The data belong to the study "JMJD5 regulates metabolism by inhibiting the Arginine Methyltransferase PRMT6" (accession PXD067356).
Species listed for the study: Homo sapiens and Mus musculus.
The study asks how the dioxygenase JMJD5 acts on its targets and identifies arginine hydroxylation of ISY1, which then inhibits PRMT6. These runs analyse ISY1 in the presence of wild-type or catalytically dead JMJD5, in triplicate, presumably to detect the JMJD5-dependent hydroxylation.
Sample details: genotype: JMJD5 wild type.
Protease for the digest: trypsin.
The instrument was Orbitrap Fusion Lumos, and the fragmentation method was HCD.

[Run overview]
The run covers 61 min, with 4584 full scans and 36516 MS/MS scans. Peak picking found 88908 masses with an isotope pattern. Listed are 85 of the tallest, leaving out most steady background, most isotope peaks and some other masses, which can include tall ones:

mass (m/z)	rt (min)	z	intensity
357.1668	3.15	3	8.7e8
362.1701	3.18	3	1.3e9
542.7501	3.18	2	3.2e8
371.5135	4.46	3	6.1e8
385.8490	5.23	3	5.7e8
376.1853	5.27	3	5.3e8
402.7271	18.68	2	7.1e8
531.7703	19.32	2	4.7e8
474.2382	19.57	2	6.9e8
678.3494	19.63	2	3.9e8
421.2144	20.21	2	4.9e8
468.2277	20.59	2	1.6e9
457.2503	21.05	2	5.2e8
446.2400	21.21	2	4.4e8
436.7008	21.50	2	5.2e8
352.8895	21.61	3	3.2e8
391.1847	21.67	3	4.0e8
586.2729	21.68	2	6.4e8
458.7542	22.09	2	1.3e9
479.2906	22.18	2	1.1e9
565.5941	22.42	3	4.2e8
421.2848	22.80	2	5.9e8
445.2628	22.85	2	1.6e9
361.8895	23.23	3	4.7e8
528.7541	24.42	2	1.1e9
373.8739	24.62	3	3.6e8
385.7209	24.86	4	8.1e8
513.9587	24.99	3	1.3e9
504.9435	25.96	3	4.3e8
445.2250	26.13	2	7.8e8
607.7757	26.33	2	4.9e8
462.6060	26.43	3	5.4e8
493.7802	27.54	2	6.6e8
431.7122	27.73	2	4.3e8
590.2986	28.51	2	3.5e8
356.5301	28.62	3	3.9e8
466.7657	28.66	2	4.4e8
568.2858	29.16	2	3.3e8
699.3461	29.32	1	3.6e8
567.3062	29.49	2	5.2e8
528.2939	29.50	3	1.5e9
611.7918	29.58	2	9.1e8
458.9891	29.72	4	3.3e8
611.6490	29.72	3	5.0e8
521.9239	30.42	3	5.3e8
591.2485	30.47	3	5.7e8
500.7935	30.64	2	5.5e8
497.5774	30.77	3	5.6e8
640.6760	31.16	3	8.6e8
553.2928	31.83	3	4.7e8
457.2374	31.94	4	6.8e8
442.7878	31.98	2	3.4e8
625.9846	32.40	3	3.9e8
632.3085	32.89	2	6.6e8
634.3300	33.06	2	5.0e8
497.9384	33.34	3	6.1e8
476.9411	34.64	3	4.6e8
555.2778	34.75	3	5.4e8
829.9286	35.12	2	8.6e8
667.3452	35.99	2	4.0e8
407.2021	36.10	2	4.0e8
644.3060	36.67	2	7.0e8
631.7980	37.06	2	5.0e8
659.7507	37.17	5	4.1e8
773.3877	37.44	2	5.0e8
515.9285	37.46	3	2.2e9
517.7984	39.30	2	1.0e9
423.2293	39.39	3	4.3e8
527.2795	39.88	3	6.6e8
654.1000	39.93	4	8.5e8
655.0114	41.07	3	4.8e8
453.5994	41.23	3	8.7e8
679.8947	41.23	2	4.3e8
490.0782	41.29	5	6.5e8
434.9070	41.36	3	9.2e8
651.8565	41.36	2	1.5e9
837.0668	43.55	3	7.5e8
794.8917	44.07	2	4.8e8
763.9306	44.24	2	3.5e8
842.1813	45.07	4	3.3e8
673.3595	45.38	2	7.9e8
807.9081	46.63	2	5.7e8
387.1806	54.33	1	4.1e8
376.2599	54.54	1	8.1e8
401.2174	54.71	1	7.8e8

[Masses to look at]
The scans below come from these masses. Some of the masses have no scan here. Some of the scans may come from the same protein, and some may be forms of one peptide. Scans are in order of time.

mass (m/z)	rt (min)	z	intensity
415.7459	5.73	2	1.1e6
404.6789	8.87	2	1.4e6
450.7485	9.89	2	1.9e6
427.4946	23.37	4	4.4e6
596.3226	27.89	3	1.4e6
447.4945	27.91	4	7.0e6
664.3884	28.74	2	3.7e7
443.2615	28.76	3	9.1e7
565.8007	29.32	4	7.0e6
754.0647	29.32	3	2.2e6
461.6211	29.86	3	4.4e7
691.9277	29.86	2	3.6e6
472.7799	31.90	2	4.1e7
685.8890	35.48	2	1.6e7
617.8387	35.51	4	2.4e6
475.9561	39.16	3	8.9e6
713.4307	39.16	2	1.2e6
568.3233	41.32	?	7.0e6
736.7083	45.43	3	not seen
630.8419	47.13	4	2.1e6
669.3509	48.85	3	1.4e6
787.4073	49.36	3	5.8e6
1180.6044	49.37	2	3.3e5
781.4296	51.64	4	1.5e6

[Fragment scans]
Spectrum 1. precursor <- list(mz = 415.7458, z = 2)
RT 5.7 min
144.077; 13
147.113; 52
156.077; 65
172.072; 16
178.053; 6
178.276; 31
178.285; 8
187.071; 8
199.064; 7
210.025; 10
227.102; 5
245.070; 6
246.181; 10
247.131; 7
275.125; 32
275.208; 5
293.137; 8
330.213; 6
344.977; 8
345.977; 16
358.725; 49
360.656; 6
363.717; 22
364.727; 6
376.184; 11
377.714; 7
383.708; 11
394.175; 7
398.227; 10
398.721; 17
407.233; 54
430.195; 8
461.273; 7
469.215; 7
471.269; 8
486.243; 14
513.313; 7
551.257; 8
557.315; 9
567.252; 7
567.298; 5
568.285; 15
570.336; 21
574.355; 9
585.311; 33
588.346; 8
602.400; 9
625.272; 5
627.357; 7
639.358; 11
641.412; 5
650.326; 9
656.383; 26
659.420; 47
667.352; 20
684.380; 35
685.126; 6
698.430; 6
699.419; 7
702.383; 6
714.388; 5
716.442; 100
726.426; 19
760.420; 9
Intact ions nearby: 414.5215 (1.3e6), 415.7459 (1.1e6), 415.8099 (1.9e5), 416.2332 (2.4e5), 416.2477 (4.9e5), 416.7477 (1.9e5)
Plausible peptides:
* NGGTRVVK (confidence 0.99)
Fragment ions: a2 144.077, y1 147.113, b2 172.072, y2 246.181, y6(2+) 330.213, y7(2+) 358.725, precursor-NH3(2+) 407.233, b5-NH3 469.215, b5 486.243, a6 557.315, b6-H2O 567.298, b6-NH3 568.285, b6 585.311, y5 602.400, y6-H2O 641.412, a7 656.383, y6 659.420, b7-NH3 667.352, b7 684.380, y7-H2O 698.430, y7-NH3 699.419, y7 716.442

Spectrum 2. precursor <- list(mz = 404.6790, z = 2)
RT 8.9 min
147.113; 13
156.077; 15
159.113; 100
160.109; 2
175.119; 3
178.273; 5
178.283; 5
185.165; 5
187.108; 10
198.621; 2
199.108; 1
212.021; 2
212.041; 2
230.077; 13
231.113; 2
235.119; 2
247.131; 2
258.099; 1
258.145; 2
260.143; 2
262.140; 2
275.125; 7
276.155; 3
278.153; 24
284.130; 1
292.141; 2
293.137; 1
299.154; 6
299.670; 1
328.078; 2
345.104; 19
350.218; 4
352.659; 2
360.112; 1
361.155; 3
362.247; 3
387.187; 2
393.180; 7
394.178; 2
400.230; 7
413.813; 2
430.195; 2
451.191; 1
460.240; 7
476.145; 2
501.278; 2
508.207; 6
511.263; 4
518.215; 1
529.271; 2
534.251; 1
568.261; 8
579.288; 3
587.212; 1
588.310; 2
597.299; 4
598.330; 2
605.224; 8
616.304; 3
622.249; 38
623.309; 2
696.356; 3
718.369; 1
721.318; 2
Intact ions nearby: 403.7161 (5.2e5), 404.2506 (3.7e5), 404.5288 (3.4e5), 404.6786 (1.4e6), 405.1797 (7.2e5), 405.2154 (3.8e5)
Plausible peptides:
* SVNDDMK (confidence 0.99)
Fragment ions: y1 147.113, a2 159.113, b2 187.108, internal ND 230.077, y2-H2O 260.143, y2 278.153, internal NDD 345.104, y3 393.180, internal NDDM 476.145, y4 508.207, y5-NH3 605.224, y5 622.249, y6 721.318

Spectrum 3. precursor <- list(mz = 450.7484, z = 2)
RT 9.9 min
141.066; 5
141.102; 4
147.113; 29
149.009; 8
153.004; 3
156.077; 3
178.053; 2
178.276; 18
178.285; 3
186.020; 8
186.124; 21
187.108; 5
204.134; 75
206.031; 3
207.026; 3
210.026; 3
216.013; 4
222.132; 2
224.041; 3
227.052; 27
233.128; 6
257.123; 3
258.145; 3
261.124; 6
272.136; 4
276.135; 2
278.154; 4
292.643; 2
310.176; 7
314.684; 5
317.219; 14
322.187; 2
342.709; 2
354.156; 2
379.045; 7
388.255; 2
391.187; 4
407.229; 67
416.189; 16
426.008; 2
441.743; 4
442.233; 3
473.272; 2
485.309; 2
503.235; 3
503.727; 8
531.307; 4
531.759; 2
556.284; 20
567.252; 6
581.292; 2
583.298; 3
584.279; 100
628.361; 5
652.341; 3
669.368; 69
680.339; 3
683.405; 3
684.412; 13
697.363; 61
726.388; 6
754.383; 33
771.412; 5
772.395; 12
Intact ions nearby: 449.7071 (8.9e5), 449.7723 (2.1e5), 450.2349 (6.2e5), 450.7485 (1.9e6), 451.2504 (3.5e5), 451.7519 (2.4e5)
Plausible peptides:
* RDSGPAIGK (confidence 0.99)
Fragment ions: y1 147.113, y2-H2O 186.124, y2-NH3 187.108, y2 204.134, b5(2+) 257.123, b2 272.136, b6(2+) 292.643, y3 317.219, y4 388.255, b4 416.189, precursor-H2O(2+) 441.743, precursor-NH3(2+) 442.233, y5 485.309, a6 556.284, b6-NH3 567.252, b6 584.279, a7 669.368, b7-NH3 680.339, b7 697.363, a8 726.388, b8 754.383

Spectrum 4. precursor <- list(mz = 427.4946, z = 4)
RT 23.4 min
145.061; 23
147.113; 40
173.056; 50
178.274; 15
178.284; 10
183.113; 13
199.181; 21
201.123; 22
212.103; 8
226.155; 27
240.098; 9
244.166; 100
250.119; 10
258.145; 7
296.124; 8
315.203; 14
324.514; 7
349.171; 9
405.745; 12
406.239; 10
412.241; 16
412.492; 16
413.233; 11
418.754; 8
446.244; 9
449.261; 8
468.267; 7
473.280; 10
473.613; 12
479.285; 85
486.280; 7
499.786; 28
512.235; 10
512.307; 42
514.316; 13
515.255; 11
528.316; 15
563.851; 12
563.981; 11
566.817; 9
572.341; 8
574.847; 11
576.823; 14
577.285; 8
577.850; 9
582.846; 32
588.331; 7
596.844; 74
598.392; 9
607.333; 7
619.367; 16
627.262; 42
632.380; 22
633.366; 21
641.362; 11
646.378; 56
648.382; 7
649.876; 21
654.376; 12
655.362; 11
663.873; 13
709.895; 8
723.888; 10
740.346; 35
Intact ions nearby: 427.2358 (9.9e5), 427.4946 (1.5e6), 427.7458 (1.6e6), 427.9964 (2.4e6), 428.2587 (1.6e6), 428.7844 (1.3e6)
Plausible peptides:
* [+43.0058]-EVPRHLRQPGIHPK (confidence 0.70)
Fragment ions: a1 145.061, y1 147.113, b1 173.056, y2-H2O 226.155, y2 244.166, y12(3+) 479.285, y13(3+) 512.307, b10(2+) 607.333, y6 648.382, b11-NH3(2+) 655.362, b11(2+) 663.873, b12-NH3(2+) 723.888

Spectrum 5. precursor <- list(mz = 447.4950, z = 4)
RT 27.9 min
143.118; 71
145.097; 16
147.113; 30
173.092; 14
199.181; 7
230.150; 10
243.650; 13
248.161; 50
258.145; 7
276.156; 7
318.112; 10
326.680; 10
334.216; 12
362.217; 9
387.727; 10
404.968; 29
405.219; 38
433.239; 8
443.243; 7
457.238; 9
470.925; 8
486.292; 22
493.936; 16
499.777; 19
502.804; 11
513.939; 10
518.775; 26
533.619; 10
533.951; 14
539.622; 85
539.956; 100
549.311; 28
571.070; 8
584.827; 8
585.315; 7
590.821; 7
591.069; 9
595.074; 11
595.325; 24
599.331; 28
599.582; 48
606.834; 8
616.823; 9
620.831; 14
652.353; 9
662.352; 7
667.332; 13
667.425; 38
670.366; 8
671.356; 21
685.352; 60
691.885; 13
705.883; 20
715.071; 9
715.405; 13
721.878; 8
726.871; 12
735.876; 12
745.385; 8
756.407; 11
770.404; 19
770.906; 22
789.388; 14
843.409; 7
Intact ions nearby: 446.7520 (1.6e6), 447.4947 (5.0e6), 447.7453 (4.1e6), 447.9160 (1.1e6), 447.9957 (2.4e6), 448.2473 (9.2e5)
Plausible peptides:
* GLHRTSVFDRLGAETK (confidence 0.99)
Fragment ions: a2 143.118, y1 147.113, y2-H2O 230.150, y2 248.161, b6(2+) 326.680, y7(2+) 387.727, y14(4+) 404.968, y14(4+) 13C 405.219, y15(4+) 433.239, precursor-NH3(4+) 443.243, b13(3+) 470.925, y13(3+) 493.936, b14(3+) 513.939, y9(2+) 518.775, y14(3+) 539.622, y14(3+) 13C 539.956, b10(2+) 585.315, b6 652.353, y12(2+) 662.352, b12(2+) 670.366, b13(2+) 705.883, b14(2+) 770.404, b14(2+) 13C 770.906

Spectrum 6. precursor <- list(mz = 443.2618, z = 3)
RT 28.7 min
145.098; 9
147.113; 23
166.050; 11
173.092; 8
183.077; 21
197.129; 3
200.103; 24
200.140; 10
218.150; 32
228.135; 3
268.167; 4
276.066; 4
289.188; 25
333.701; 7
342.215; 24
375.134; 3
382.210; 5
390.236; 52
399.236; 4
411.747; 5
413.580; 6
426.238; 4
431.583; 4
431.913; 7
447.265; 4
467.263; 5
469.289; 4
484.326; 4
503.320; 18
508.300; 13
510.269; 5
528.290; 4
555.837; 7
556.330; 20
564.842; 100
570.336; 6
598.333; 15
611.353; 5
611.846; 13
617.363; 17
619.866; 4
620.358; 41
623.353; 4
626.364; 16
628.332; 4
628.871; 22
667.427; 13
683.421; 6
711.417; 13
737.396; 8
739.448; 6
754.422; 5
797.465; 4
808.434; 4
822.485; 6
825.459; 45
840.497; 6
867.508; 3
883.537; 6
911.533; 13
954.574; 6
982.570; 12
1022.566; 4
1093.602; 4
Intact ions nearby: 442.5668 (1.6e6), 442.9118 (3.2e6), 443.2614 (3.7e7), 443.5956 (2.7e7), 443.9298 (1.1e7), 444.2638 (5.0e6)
Plausible peptides:
* AQLRELNITAAK (confidence 0.99)
Fragment ions: y3(2+) 145.098, y1 147.113, internal TA 173.092, b2-NH3 183.077, b2 200.103, y2-H2O 200.140, y2 218.150, internal LN 228.135, y3 289.188, y4 390.236, internal LRE 399.236, b4 469.289, y5 503.320, y9(2+) 508.300, y10-H2O(2+) 555.837, y10-NH3(2+) 556.330, y10(2+) 564.842, a5 570.336, b5 598.333, y6 617.363, y11-H2O(2+) 619.866, y11-NH3(2+) 620.358, y11(2+) 628.871, a6 683.421, b6 711.417, a7 797.465, b7-NH3 808.434, b7 825.459, b9-NH3 1022.566, b10-NH3 1093.602

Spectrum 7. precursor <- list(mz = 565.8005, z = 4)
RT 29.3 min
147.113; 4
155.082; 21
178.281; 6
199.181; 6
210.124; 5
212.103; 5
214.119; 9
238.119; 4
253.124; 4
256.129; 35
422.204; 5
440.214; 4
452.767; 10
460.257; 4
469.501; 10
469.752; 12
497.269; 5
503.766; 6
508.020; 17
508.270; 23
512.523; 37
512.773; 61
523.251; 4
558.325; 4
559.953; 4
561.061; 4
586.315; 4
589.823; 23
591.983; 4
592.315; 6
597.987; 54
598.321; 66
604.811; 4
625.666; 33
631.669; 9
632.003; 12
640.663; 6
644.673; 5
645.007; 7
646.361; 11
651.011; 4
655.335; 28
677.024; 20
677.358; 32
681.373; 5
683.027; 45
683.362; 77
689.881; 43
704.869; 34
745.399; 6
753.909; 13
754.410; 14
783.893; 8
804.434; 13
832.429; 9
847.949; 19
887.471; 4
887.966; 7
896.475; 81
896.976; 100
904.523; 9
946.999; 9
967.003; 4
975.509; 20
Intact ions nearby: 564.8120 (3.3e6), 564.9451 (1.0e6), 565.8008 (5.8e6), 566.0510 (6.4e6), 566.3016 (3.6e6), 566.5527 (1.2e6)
Plausible peptides:
* GGVPGTPSTQSLGSRNFIRNSK (confidence 0.99)
Fragment ions: y1 147.113, b3 214.119, internal PGT-H2O 238.119, internal PGT 256.129, internal PGTPS 440.214, y12(3+) 460.257, y19(4+) 512.523, y19(4+) 13C 512.773, y10(2+) 589.823, y16(3+) 597.987, y16(3+) 13C 598.321, y17(3+) 631.669, y17(3+) 13C 632.003, y11(2+) 646.361, y12-NH3(2+) 681.373, y19(3+) 683.027, y19(3+) 13C 683.362, y12(2+) 689.881, y13-NH3(2+) 745.399, y13(2+) 753.909, y13(2+) 13C 754.410, y14(2+) 804.434, y15(2+) 847.949, y16-H2O(2+) 887.471, y16-NH3(2+) 887.966, y16(2+) 896.475, y16(2+) 13C 896.976, y17(2+) 946.999, y18-NH3(2+) 967.003, y18(2+) 975.509

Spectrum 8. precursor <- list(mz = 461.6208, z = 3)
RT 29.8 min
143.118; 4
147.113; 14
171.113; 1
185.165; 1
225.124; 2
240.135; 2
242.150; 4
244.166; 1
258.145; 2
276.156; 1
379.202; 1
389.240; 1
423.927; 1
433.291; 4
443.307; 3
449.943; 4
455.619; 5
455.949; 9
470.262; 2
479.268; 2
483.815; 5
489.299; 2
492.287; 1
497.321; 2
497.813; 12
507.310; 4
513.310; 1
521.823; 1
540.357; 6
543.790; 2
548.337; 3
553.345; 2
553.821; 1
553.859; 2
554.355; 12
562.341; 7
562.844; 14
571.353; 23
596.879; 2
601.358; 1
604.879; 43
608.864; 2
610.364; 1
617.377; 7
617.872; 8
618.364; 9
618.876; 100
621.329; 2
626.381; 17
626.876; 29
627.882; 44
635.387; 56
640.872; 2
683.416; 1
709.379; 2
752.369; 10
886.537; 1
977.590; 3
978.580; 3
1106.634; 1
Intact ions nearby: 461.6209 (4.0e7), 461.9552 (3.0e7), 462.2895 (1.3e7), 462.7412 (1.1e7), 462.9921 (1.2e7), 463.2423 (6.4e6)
Plausible peptides:
* IQVRLVRELEK (confidence 0.99)
Fragment ions: y1 147.113, b2-NH3 225.124, b2 242.150, y2-H2O 258.145, y2 276.156, y3 389.240, y10(3+) 423.927, b7(2+) 433.291, precursor-H2O(3+) 455.619, precursor-NH3(3+) 455.949, b8-NH3(2+) 489.299, b4 497.321, b8(2+) 497.813, y8-NH3(2+) 513.310, y8(2+) 521.823, b9(2+) 554.355, y9-NH3(2+) 562.844, y9(2+) 571.353, b10-NH3(2+) 610.364, b10(2+) 618.876, y10-H2O(2+) 626.381, y10-NH3(2+) 626.876, y10(2+) 635.387, y7 886.537, b8-NH3 977.590

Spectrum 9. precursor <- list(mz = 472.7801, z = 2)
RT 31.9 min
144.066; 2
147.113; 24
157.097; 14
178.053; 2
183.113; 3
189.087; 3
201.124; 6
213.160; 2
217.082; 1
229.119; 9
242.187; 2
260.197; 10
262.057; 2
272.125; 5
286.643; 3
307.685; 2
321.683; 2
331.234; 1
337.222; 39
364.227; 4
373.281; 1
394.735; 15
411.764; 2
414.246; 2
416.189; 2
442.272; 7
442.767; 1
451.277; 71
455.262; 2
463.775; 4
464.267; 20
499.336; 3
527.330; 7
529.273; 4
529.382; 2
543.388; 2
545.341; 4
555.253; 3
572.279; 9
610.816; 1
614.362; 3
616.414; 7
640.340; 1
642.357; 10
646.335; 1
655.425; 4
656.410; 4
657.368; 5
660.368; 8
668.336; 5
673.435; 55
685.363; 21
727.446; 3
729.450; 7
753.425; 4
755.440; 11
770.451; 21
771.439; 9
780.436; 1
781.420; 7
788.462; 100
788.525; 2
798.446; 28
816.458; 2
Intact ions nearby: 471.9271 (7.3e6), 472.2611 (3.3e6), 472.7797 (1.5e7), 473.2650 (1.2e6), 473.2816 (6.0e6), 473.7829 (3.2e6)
Plausible peptides:
* [+43.0058]-LDGSRLIK (confidence 0.90)
Fragment ions: y1 147.113, b1 157.097, y2-H2O 242.187, y2 260.197, b2 272.125, b5(2+) 286.643, y6(2+) 337.222, y3 373.281, y7(2+) 394.735, internal GSRL 414.246, internal DGSR 416.189, precursor-H2O(2+) 463.775, precursor-NH3(2+) 464.267, y4 529.382, b5-NH3 555.253, b5 572.279, y5 616.414, y6-H2O 655.425, y6-NH3 656.410, a6 657.368, b6-NH3 668.336, y6 673.435, b6 685.363, y7-H2O 770.451, y7-NH3 771.439, b7-H2O 780.436, b7-NH3 781.420, y7 788.462, b7 798.446

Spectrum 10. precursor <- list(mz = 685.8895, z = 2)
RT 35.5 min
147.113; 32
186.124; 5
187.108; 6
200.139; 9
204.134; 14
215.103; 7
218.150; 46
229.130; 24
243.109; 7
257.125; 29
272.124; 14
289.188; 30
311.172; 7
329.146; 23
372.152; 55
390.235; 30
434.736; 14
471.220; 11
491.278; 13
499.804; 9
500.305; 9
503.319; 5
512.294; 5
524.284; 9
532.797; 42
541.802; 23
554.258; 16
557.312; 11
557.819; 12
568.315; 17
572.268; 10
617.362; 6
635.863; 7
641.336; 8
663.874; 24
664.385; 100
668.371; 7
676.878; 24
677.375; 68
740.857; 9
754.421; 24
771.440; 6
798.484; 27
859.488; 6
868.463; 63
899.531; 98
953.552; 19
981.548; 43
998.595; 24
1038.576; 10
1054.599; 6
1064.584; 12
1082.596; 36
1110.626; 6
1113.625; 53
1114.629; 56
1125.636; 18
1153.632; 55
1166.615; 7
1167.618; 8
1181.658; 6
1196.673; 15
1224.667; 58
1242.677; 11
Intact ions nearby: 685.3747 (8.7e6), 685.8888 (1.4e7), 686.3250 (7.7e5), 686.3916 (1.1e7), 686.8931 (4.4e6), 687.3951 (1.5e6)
Compared with scan 6, this peptide measures about 43.00 Da heavier. Shared peaks include that scan's y1, y2, y3, y4, y5 and y6. Shifted by that mass: scan 6's b2 to 243.109, b4 to 512.294, b5 to 641.336, b6 to 754.421, b7 to 868.463.
Plausible peptides:
* [+43.0058]-AQLRELNITAAK (confidence 0.85)
Fragment ions: y1 147.113, y2-H2O 200.139, y2 218.150, b2 243.109, y3 289.188, y4 390.235, b7(2+) 434.736, b8(2+) 491.278, y5 503.319, b4 512.294, b9-H2O(2+) 532.797, b9(2+) 541.802, b10-H2O(2+) 568.315, y6 617.362, b5 641.336, precursor-NH3(2+) 677.375, b6 754.421, y8 859.488, b7 868.463, a8 953.552, b8 981.548, a9 1054.599, b9-H2O 1064.584, b9 1082.596, a10 1125.636, b10 1153.632, a11 1196.673, b11 1224.667

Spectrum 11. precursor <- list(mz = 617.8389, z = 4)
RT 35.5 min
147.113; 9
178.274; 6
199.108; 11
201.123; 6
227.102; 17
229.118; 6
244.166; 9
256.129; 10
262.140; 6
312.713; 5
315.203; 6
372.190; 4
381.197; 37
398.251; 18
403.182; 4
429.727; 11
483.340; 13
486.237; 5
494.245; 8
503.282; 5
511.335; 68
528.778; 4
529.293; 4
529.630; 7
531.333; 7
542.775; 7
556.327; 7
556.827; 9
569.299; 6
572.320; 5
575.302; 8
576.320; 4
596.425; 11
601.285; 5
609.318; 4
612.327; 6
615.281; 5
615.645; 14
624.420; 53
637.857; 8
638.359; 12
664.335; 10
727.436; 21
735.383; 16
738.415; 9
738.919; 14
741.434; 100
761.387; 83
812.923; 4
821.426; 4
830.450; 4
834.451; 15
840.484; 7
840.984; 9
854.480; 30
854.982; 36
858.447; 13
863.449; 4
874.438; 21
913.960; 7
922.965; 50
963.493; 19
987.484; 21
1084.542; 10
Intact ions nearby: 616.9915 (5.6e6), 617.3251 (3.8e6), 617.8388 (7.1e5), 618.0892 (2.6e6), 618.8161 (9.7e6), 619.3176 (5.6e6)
Plausible peptides:
* RLQLLPPSRPPPEPEPGTMVEK (confidence 0.90)
Fragment ions: y1 147.113, internal PE-CO 199.108, internal VE-CO 201.123, internal PE 227.102, internal VE 229.118, internal PGT 256.129, b5(2+) 312.713, y7-H2O(2+) 372.190, y7(2+) 381.197, b3 398.251, a4 483.340, internal PGTMV 486.237, y9(2+) 494.245, b4 511.335, b9(2+) 531.333, a5 596.425, internal PGTMVE 615.281, y17(3+) 615.645, b5 624.420, y6 664.335, b13(2+) 741.434, y7 761.387, b15(2+) 854.480, b15(2+) 13C 854.982, y16(2+) 874.438, y17-H2O(2+) 913.960, y17(2+) 922.965, y9 987.484

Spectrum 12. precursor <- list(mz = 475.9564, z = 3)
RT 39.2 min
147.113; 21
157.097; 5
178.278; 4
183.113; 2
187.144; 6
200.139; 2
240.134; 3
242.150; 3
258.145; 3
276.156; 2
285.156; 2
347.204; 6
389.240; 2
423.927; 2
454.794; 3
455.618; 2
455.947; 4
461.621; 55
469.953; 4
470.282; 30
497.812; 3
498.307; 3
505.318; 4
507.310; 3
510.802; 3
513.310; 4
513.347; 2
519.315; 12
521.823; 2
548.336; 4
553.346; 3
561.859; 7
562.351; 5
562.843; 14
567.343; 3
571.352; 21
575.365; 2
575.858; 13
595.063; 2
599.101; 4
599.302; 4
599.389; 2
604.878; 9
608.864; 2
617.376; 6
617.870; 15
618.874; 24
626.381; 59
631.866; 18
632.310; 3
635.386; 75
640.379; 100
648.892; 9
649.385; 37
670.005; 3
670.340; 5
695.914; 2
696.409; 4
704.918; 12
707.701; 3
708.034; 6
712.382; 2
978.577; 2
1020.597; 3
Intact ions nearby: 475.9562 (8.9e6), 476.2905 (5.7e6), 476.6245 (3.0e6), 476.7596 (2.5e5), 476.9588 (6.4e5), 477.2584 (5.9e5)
Compared with scan 8, this peptide measures about 43.01 Da heavier. Recurring here: scan 8's y1, y2, y3, y8(2+), y9(2+), y10(2+) and y10(3+). Shifted by that mass, divided by the ion's charge: scan 8's b2 to 285.156, b7(2+) to 454.794, b8(2+) to 519.315, b9(2+) to 575.858, b10(2+) to 640.379.
Plausible peptides:
* [+43.0058]-IQVRLVRELEK (confidence 0.90)
Fragment ions: y1 147.113, b1 157.097, y2-H2O 258.145, y2 276.156, b2 285.156, y3 389.240, y10(3+) 423.927, b7(2+) 454.794, precursor-H2O(3+) 469.953, precursor-NH3(3+) 470.282, internal LVRE 498.307, b8-NH3(2+) 510.802, y8-NH3(2+) 513.310, b8(2+) 519.315, y8(2+) 521.823, y9-H2O(2+) 562.351, y9-NH3(2+) 562.843, b9-NH3(2+) 567.343, y9(2+) 571.352, b9(2+) 575.858, y10-H2O(2+) 626.381, b10-NH3(2+) 631.866, y10(2+) 635.386, b10(2+) 640.379, b8-NH3 1020.597

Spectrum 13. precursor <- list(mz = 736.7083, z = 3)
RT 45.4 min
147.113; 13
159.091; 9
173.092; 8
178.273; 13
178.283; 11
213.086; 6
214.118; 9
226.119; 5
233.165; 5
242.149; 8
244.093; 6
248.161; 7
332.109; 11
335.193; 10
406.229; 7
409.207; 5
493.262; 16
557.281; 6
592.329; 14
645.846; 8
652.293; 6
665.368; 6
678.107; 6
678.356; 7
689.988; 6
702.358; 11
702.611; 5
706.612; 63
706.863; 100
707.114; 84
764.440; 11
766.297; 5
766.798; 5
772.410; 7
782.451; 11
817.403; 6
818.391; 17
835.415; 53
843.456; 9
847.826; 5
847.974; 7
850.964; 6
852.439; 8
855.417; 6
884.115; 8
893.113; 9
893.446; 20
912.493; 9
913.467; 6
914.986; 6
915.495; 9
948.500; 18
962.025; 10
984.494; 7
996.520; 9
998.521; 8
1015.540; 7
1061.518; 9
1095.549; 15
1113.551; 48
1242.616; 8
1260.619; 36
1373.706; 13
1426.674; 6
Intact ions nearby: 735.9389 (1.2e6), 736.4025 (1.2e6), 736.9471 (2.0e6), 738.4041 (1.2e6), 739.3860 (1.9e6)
Plausible peptides:
* EANIRVVSEDFLQDVSASTK (confidence 0.99)
Fragment ions: y1 147.113, a2 173.092, internal LQ 242.149, internal QD 244.093, y2 248.161, internal SED 332.109, y3 335.193, y4 406.229, y8-H2O(2+) 409.207, y5 493.262, b10(2+) 557.281, y6 592.329, b6-H2O 665.368, b12-H2O(2+) 678.356, b7-H2O 764.440, b7 782.451, y8-H2O 817.403, y8-NH3 818.391, y8 835.415, y9 948.500, b9 998.521, b10 1113.551, b11-H2O 1242.616, b11 1260.619, b12 1373.706, y13 1426.674

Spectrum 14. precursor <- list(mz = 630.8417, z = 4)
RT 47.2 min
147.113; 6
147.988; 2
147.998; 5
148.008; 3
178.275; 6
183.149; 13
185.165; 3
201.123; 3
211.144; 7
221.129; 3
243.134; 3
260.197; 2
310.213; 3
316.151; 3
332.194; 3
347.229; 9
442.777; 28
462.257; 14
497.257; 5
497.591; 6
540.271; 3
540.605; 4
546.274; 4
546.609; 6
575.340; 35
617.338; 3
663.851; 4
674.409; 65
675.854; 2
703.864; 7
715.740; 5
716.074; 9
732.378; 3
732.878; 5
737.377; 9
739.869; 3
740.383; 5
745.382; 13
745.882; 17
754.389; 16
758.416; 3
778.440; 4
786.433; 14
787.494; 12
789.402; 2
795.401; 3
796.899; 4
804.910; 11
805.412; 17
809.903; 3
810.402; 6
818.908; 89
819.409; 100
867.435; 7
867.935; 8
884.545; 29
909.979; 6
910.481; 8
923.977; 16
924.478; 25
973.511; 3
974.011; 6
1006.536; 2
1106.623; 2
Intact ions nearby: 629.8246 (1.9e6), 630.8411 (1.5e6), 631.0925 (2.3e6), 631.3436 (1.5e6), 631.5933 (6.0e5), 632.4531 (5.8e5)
Plausible peptides:
* YPDSRISRLFNGTEPIVLDSLK (confidence 0.99)
Fragment ions: y1 147.113, internal PI-CO 183.149, internal IS 201.123, internal PI 211.144, y2 260.197, internal PIV 310.213, internal LDS 316.151, y3 347.229, y8(2+) 442.777, y4 462.257, b14(3+) 546.274, b14(3+) 13C 546.609, y5 575.340, y6 674.409, b12(2+) 703.864, y19(3+) 715.740, y19(3+) 13C 716.074, b13-H2O(2+) 745.382, b13-H2O(2+) 13C 745.882, b13(2+) 754.389, y21(3+) 786.433, y7 787.494, b14-H2O(2+) 809.903, b14-NH3(2+) 810.402, b14(2+) 818.908, b14(2+) 13C 819.409, b15(2+) 867.435, b15(2+) 13C 867.935, y8 884.545, b16(2+) 923.977, b16(2+) 13C 924.478, b17(2+) 973.511, b17(2+) 13C 974.011

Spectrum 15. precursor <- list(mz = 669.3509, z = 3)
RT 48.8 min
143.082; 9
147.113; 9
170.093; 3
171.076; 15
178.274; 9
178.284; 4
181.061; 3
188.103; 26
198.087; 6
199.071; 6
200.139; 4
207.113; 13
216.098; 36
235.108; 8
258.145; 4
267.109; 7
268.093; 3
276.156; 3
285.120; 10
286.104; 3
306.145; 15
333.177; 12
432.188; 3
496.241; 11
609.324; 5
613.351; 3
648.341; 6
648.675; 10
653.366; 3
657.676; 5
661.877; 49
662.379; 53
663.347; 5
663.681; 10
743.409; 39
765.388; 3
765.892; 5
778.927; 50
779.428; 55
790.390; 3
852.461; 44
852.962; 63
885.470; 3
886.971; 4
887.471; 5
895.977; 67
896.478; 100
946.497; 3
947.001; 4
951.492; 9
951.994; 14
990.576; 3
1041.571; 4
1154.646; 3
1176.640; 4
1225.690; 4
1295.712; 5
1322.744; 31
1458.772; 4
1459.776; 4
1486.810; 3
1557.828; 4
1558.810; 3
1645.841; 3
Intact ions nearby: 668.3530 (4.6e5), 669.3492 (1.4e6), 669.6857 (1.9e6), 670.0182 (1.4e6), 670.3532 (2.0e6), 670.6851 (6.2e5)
Plausible peptides:
* NTSFAYPAIRYLLYGEK (confidence 0.99)
Fragment ions: y1 147.113, a2 188.103, b2-H2O 198.087, b2-NH3 199.071, internal SF-CO 207.113, b2 216.098, internal SF 235.108, y2-H2O 258.145, y2 276.156, b3-H2O 285.120, b3-NH3 286.104, internal SFA 306.145, y3 333.177, b4-H2O 432.188, y4 496.241, y5 609.324, y10(2+) 613.351, y11-NH3(2+) 653.366, y11(2+) 661.877, y11(2+) 13C 662.379, precursor-H2O(3+) 663.347, precursor-NH3(3+) 663.681, y12(2+) 743.409, y13(2+) 778.927, y13(2+) 13C 779.428, y14(2+) 852.461, y14(2+) 13C 852.962, y7 885.470, y15-H2O(2+) 886.971, y15-NH3(2+) 887.471, y15(2+) 895.977, y15(2+) 13C 896.478, y16(2+) 946.497, y16(2+) 13C 947.001, y8 1041.571, y10 1225.690, y11 1322.744

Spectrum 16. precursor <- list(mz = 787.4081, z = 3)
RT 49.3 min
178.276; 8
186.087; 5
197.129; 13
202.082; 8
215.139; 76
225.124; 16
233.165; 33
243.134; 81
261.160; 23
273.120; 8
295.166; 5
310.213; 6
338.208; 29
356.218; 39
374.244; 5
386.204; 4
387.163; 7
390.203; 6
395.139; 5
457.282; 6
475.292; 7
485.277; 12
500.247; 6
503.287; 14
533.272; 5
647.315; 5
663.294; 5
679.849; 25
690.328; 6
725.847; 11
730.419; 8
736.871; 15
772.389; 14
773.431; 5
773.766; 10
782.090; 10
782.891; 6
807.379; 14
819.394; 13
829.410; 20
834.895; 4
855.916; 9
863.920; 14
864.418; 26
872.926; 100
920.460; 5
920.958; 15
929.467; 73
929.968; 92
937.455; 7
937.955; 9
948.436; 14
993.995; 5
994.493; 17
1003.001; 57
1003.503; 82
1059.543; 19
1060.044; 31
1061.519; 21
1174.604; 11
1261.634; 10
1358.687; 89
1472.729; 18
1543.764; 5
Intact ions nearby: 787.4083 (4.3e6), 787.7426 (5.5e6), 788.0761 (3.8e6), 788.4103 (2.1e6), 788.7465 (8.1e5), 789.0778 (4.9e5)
Plausible peptides:
* ELLFLSNANPSLLERHC[+57.0215]AYL (confidence 0.99)
Fragment ions: internal NA 186.087, internal SN 202.082, a2 215.139, b2-H2O 225.124, internal LF-CO 233.165, b2 243.134, internal LF 261.160, internal SNA 273.120, y2 295.166, b3-H2O 338.208, b3 356.218, internal LLF 374.244, internal LSNA 386.204, internal SNAN 387.163, internal C[+57.0215]AY 395.139, a4 475.292, b4-H2O 485.277, b4 503.287, y5 663.294, y11(2+) 679.849, y12(2+) 736.871, y13(2+) 772.389, y6 819.394, y14(2+) 829.410, y15-H2O(2+) 863.920, y15-NH3(2+) 864.418, y15(2+) 872.926, y16-H2O(2+) 920.460, y16-NH3(2+) 920.958, y16(2+) 929.467, y16(2+) 13C 929.968, y7 948.436, y17-H2O(2+) 993.995, y17-NH3(2+) 994.493, y17(2+) 1003.001, y17(2+) 13C 1003.503, y18(2+) 1059.543, y18(2+) 13C 1060.044, y8 1061.519, y9 1174.604, y10 1261.634, y11 1358.687, y12 1472.729, y13 1543.764

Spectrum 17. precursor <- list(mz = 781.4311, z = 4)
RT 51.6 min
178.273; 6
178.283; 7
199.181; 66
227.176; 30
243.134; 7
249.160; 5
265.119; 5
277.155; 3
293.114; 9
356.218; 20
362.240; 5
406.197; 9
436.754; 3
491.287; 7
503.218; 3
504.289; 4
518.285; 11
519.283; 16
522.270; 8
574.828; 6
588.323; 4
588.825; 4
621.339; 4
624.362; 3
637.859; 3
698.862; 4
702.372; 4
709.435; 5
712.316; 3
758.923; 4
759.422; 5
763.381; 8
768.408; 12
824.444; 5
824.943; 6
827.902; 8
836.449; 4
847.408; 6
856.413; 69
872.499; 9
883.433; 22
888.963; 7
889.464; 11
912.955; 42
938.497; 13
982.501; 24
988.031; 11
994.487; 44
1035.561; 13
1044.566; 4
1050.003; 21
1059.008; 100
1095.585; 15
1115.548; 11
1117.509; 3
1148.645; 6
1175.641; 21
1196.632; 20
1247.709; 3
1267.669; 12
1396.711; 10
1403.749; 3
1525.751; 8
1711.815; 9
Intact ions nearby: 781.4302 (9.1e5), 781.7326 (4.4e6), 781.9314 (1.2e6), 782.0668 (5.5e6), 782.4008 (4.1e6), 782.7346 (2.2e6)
Plausible peptides:
* LTRLPQYYIVVEMLEVPNKPTQLSYK (confidence 0.90)
Fragment ions: b7(2+) 436.754, b8(2+) 518.285, b9(2+) 574.828, y10(2+) 588.323, y10(2+) 13C 588.825, b10(2+) 624.362, y11(2+) 637.859, y12(2+) 702.372, b6 709.435, y13(2+) 758.923, y13(2+) 13C 759.422, y14(2+) 824.444, y14(2+) 13C 824.943, y7 836.449, b7 872.499, y15(2+) 888.963, y15(2+) 13C 889.464, y16(2+) 938.497, y17(2+) 988.031, b8 1035.561, y18(2+) 1044.566, b9 1148.645, y10 1175.641, b10 1247.709, y12 1403.749

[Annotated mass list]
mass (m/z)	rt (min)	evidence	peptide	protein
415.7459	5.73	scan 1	NGGTRVVK	RPL6
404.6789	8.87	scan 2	SVNDDMK	MED14
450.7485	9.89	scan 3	RDSGPAIGK	ZKSCAN1
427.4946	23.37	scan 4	[+43.0058]-EVPRHLRQPGIHPK (uncertain)	SLBP, if the peptide is right
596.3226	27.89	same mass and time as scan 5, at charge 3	GLHRTSVFDRLGAETK	C19orf47
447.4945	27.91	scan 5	GLHRTSVFDRLGAETK	C19orf47
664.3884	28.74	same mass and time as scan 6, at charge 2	AQLRELNITAAK	RPS7
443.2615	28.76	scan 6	AQLRELNITAAK	RPS7
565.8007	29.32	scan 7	GGVPGTPSTQSLGSRNFIRNSK	GRAMD1A
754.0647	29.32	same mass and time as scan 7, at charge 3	GGVPGTPSTQSLGSRNFIRNSK	GRAMD1A
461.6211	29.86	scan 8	IQVRLVRELEK	RPS7
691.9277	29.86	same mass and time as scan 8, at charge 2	IQVRLVRELEK	RPS7
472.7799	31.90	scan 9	[+43.0058]-LDGSRLIK	RPS7
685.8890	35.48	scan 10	[+43.0058]-AQLRELNITAAK	RPS7
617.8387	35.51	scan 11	RLQLLPPSRPPPEPEPGTMVEK	GRAMD1A
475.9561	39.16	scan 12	[+43.0058]-IQVRLVRELEK	RPS7
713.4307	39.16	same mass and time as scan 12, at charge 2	[+43.0058]-IQVRLVRELEK	RPS7
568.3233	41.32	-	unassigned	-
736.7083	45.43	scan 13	EANIRVVSEDFLQDVSASTK	PARP1
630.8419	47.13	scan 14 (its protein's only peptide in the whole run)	YPDSRISRLFNGTEPIVLDSLK	KCTD15 (rests on one peptide)
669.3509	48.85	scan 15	NTSFAYPAIRYLLYGEK	DAP3
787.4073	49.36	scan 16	ELLFLSNANPSLLERHC[+57.0215]AYL	DAP3
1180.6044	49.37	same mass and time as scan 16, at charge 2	ELLFLSNANPSLLERHC[+57.0215]AYL	DAP3
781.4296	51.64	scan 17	LTRLPQYYIVVEMLEVPNKPTQLSYK	MED14

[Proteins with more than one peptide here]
- Scans 2 and 17: 2 peptides of Mediator of RNA polymerase II transcription subunit 14 (MED14, O60244). These scans cover residues 481-487 and 542-567 of its 1454 residues.
- Scans 6, 8, 9, 10 and 12: 3 peptides of Small ribosomal subunit protein eS7 (RPS7, P62081). These scans cover residues 38-49, 75-85 and 148-155 of its 194 residues.
- Scans 7 and 11: 2 peptides of Protein Aster-A (GRAMD1A, Q96CP6). These scans cover residues 22-43 and 52-73 of its 724 residues.
- Scans 15 and 16: 2 peptides of Small ribosomal subunit protein mS29 (DAP3, P51398). These scans cover residues 114-130 and 379-398 of its 398 residues.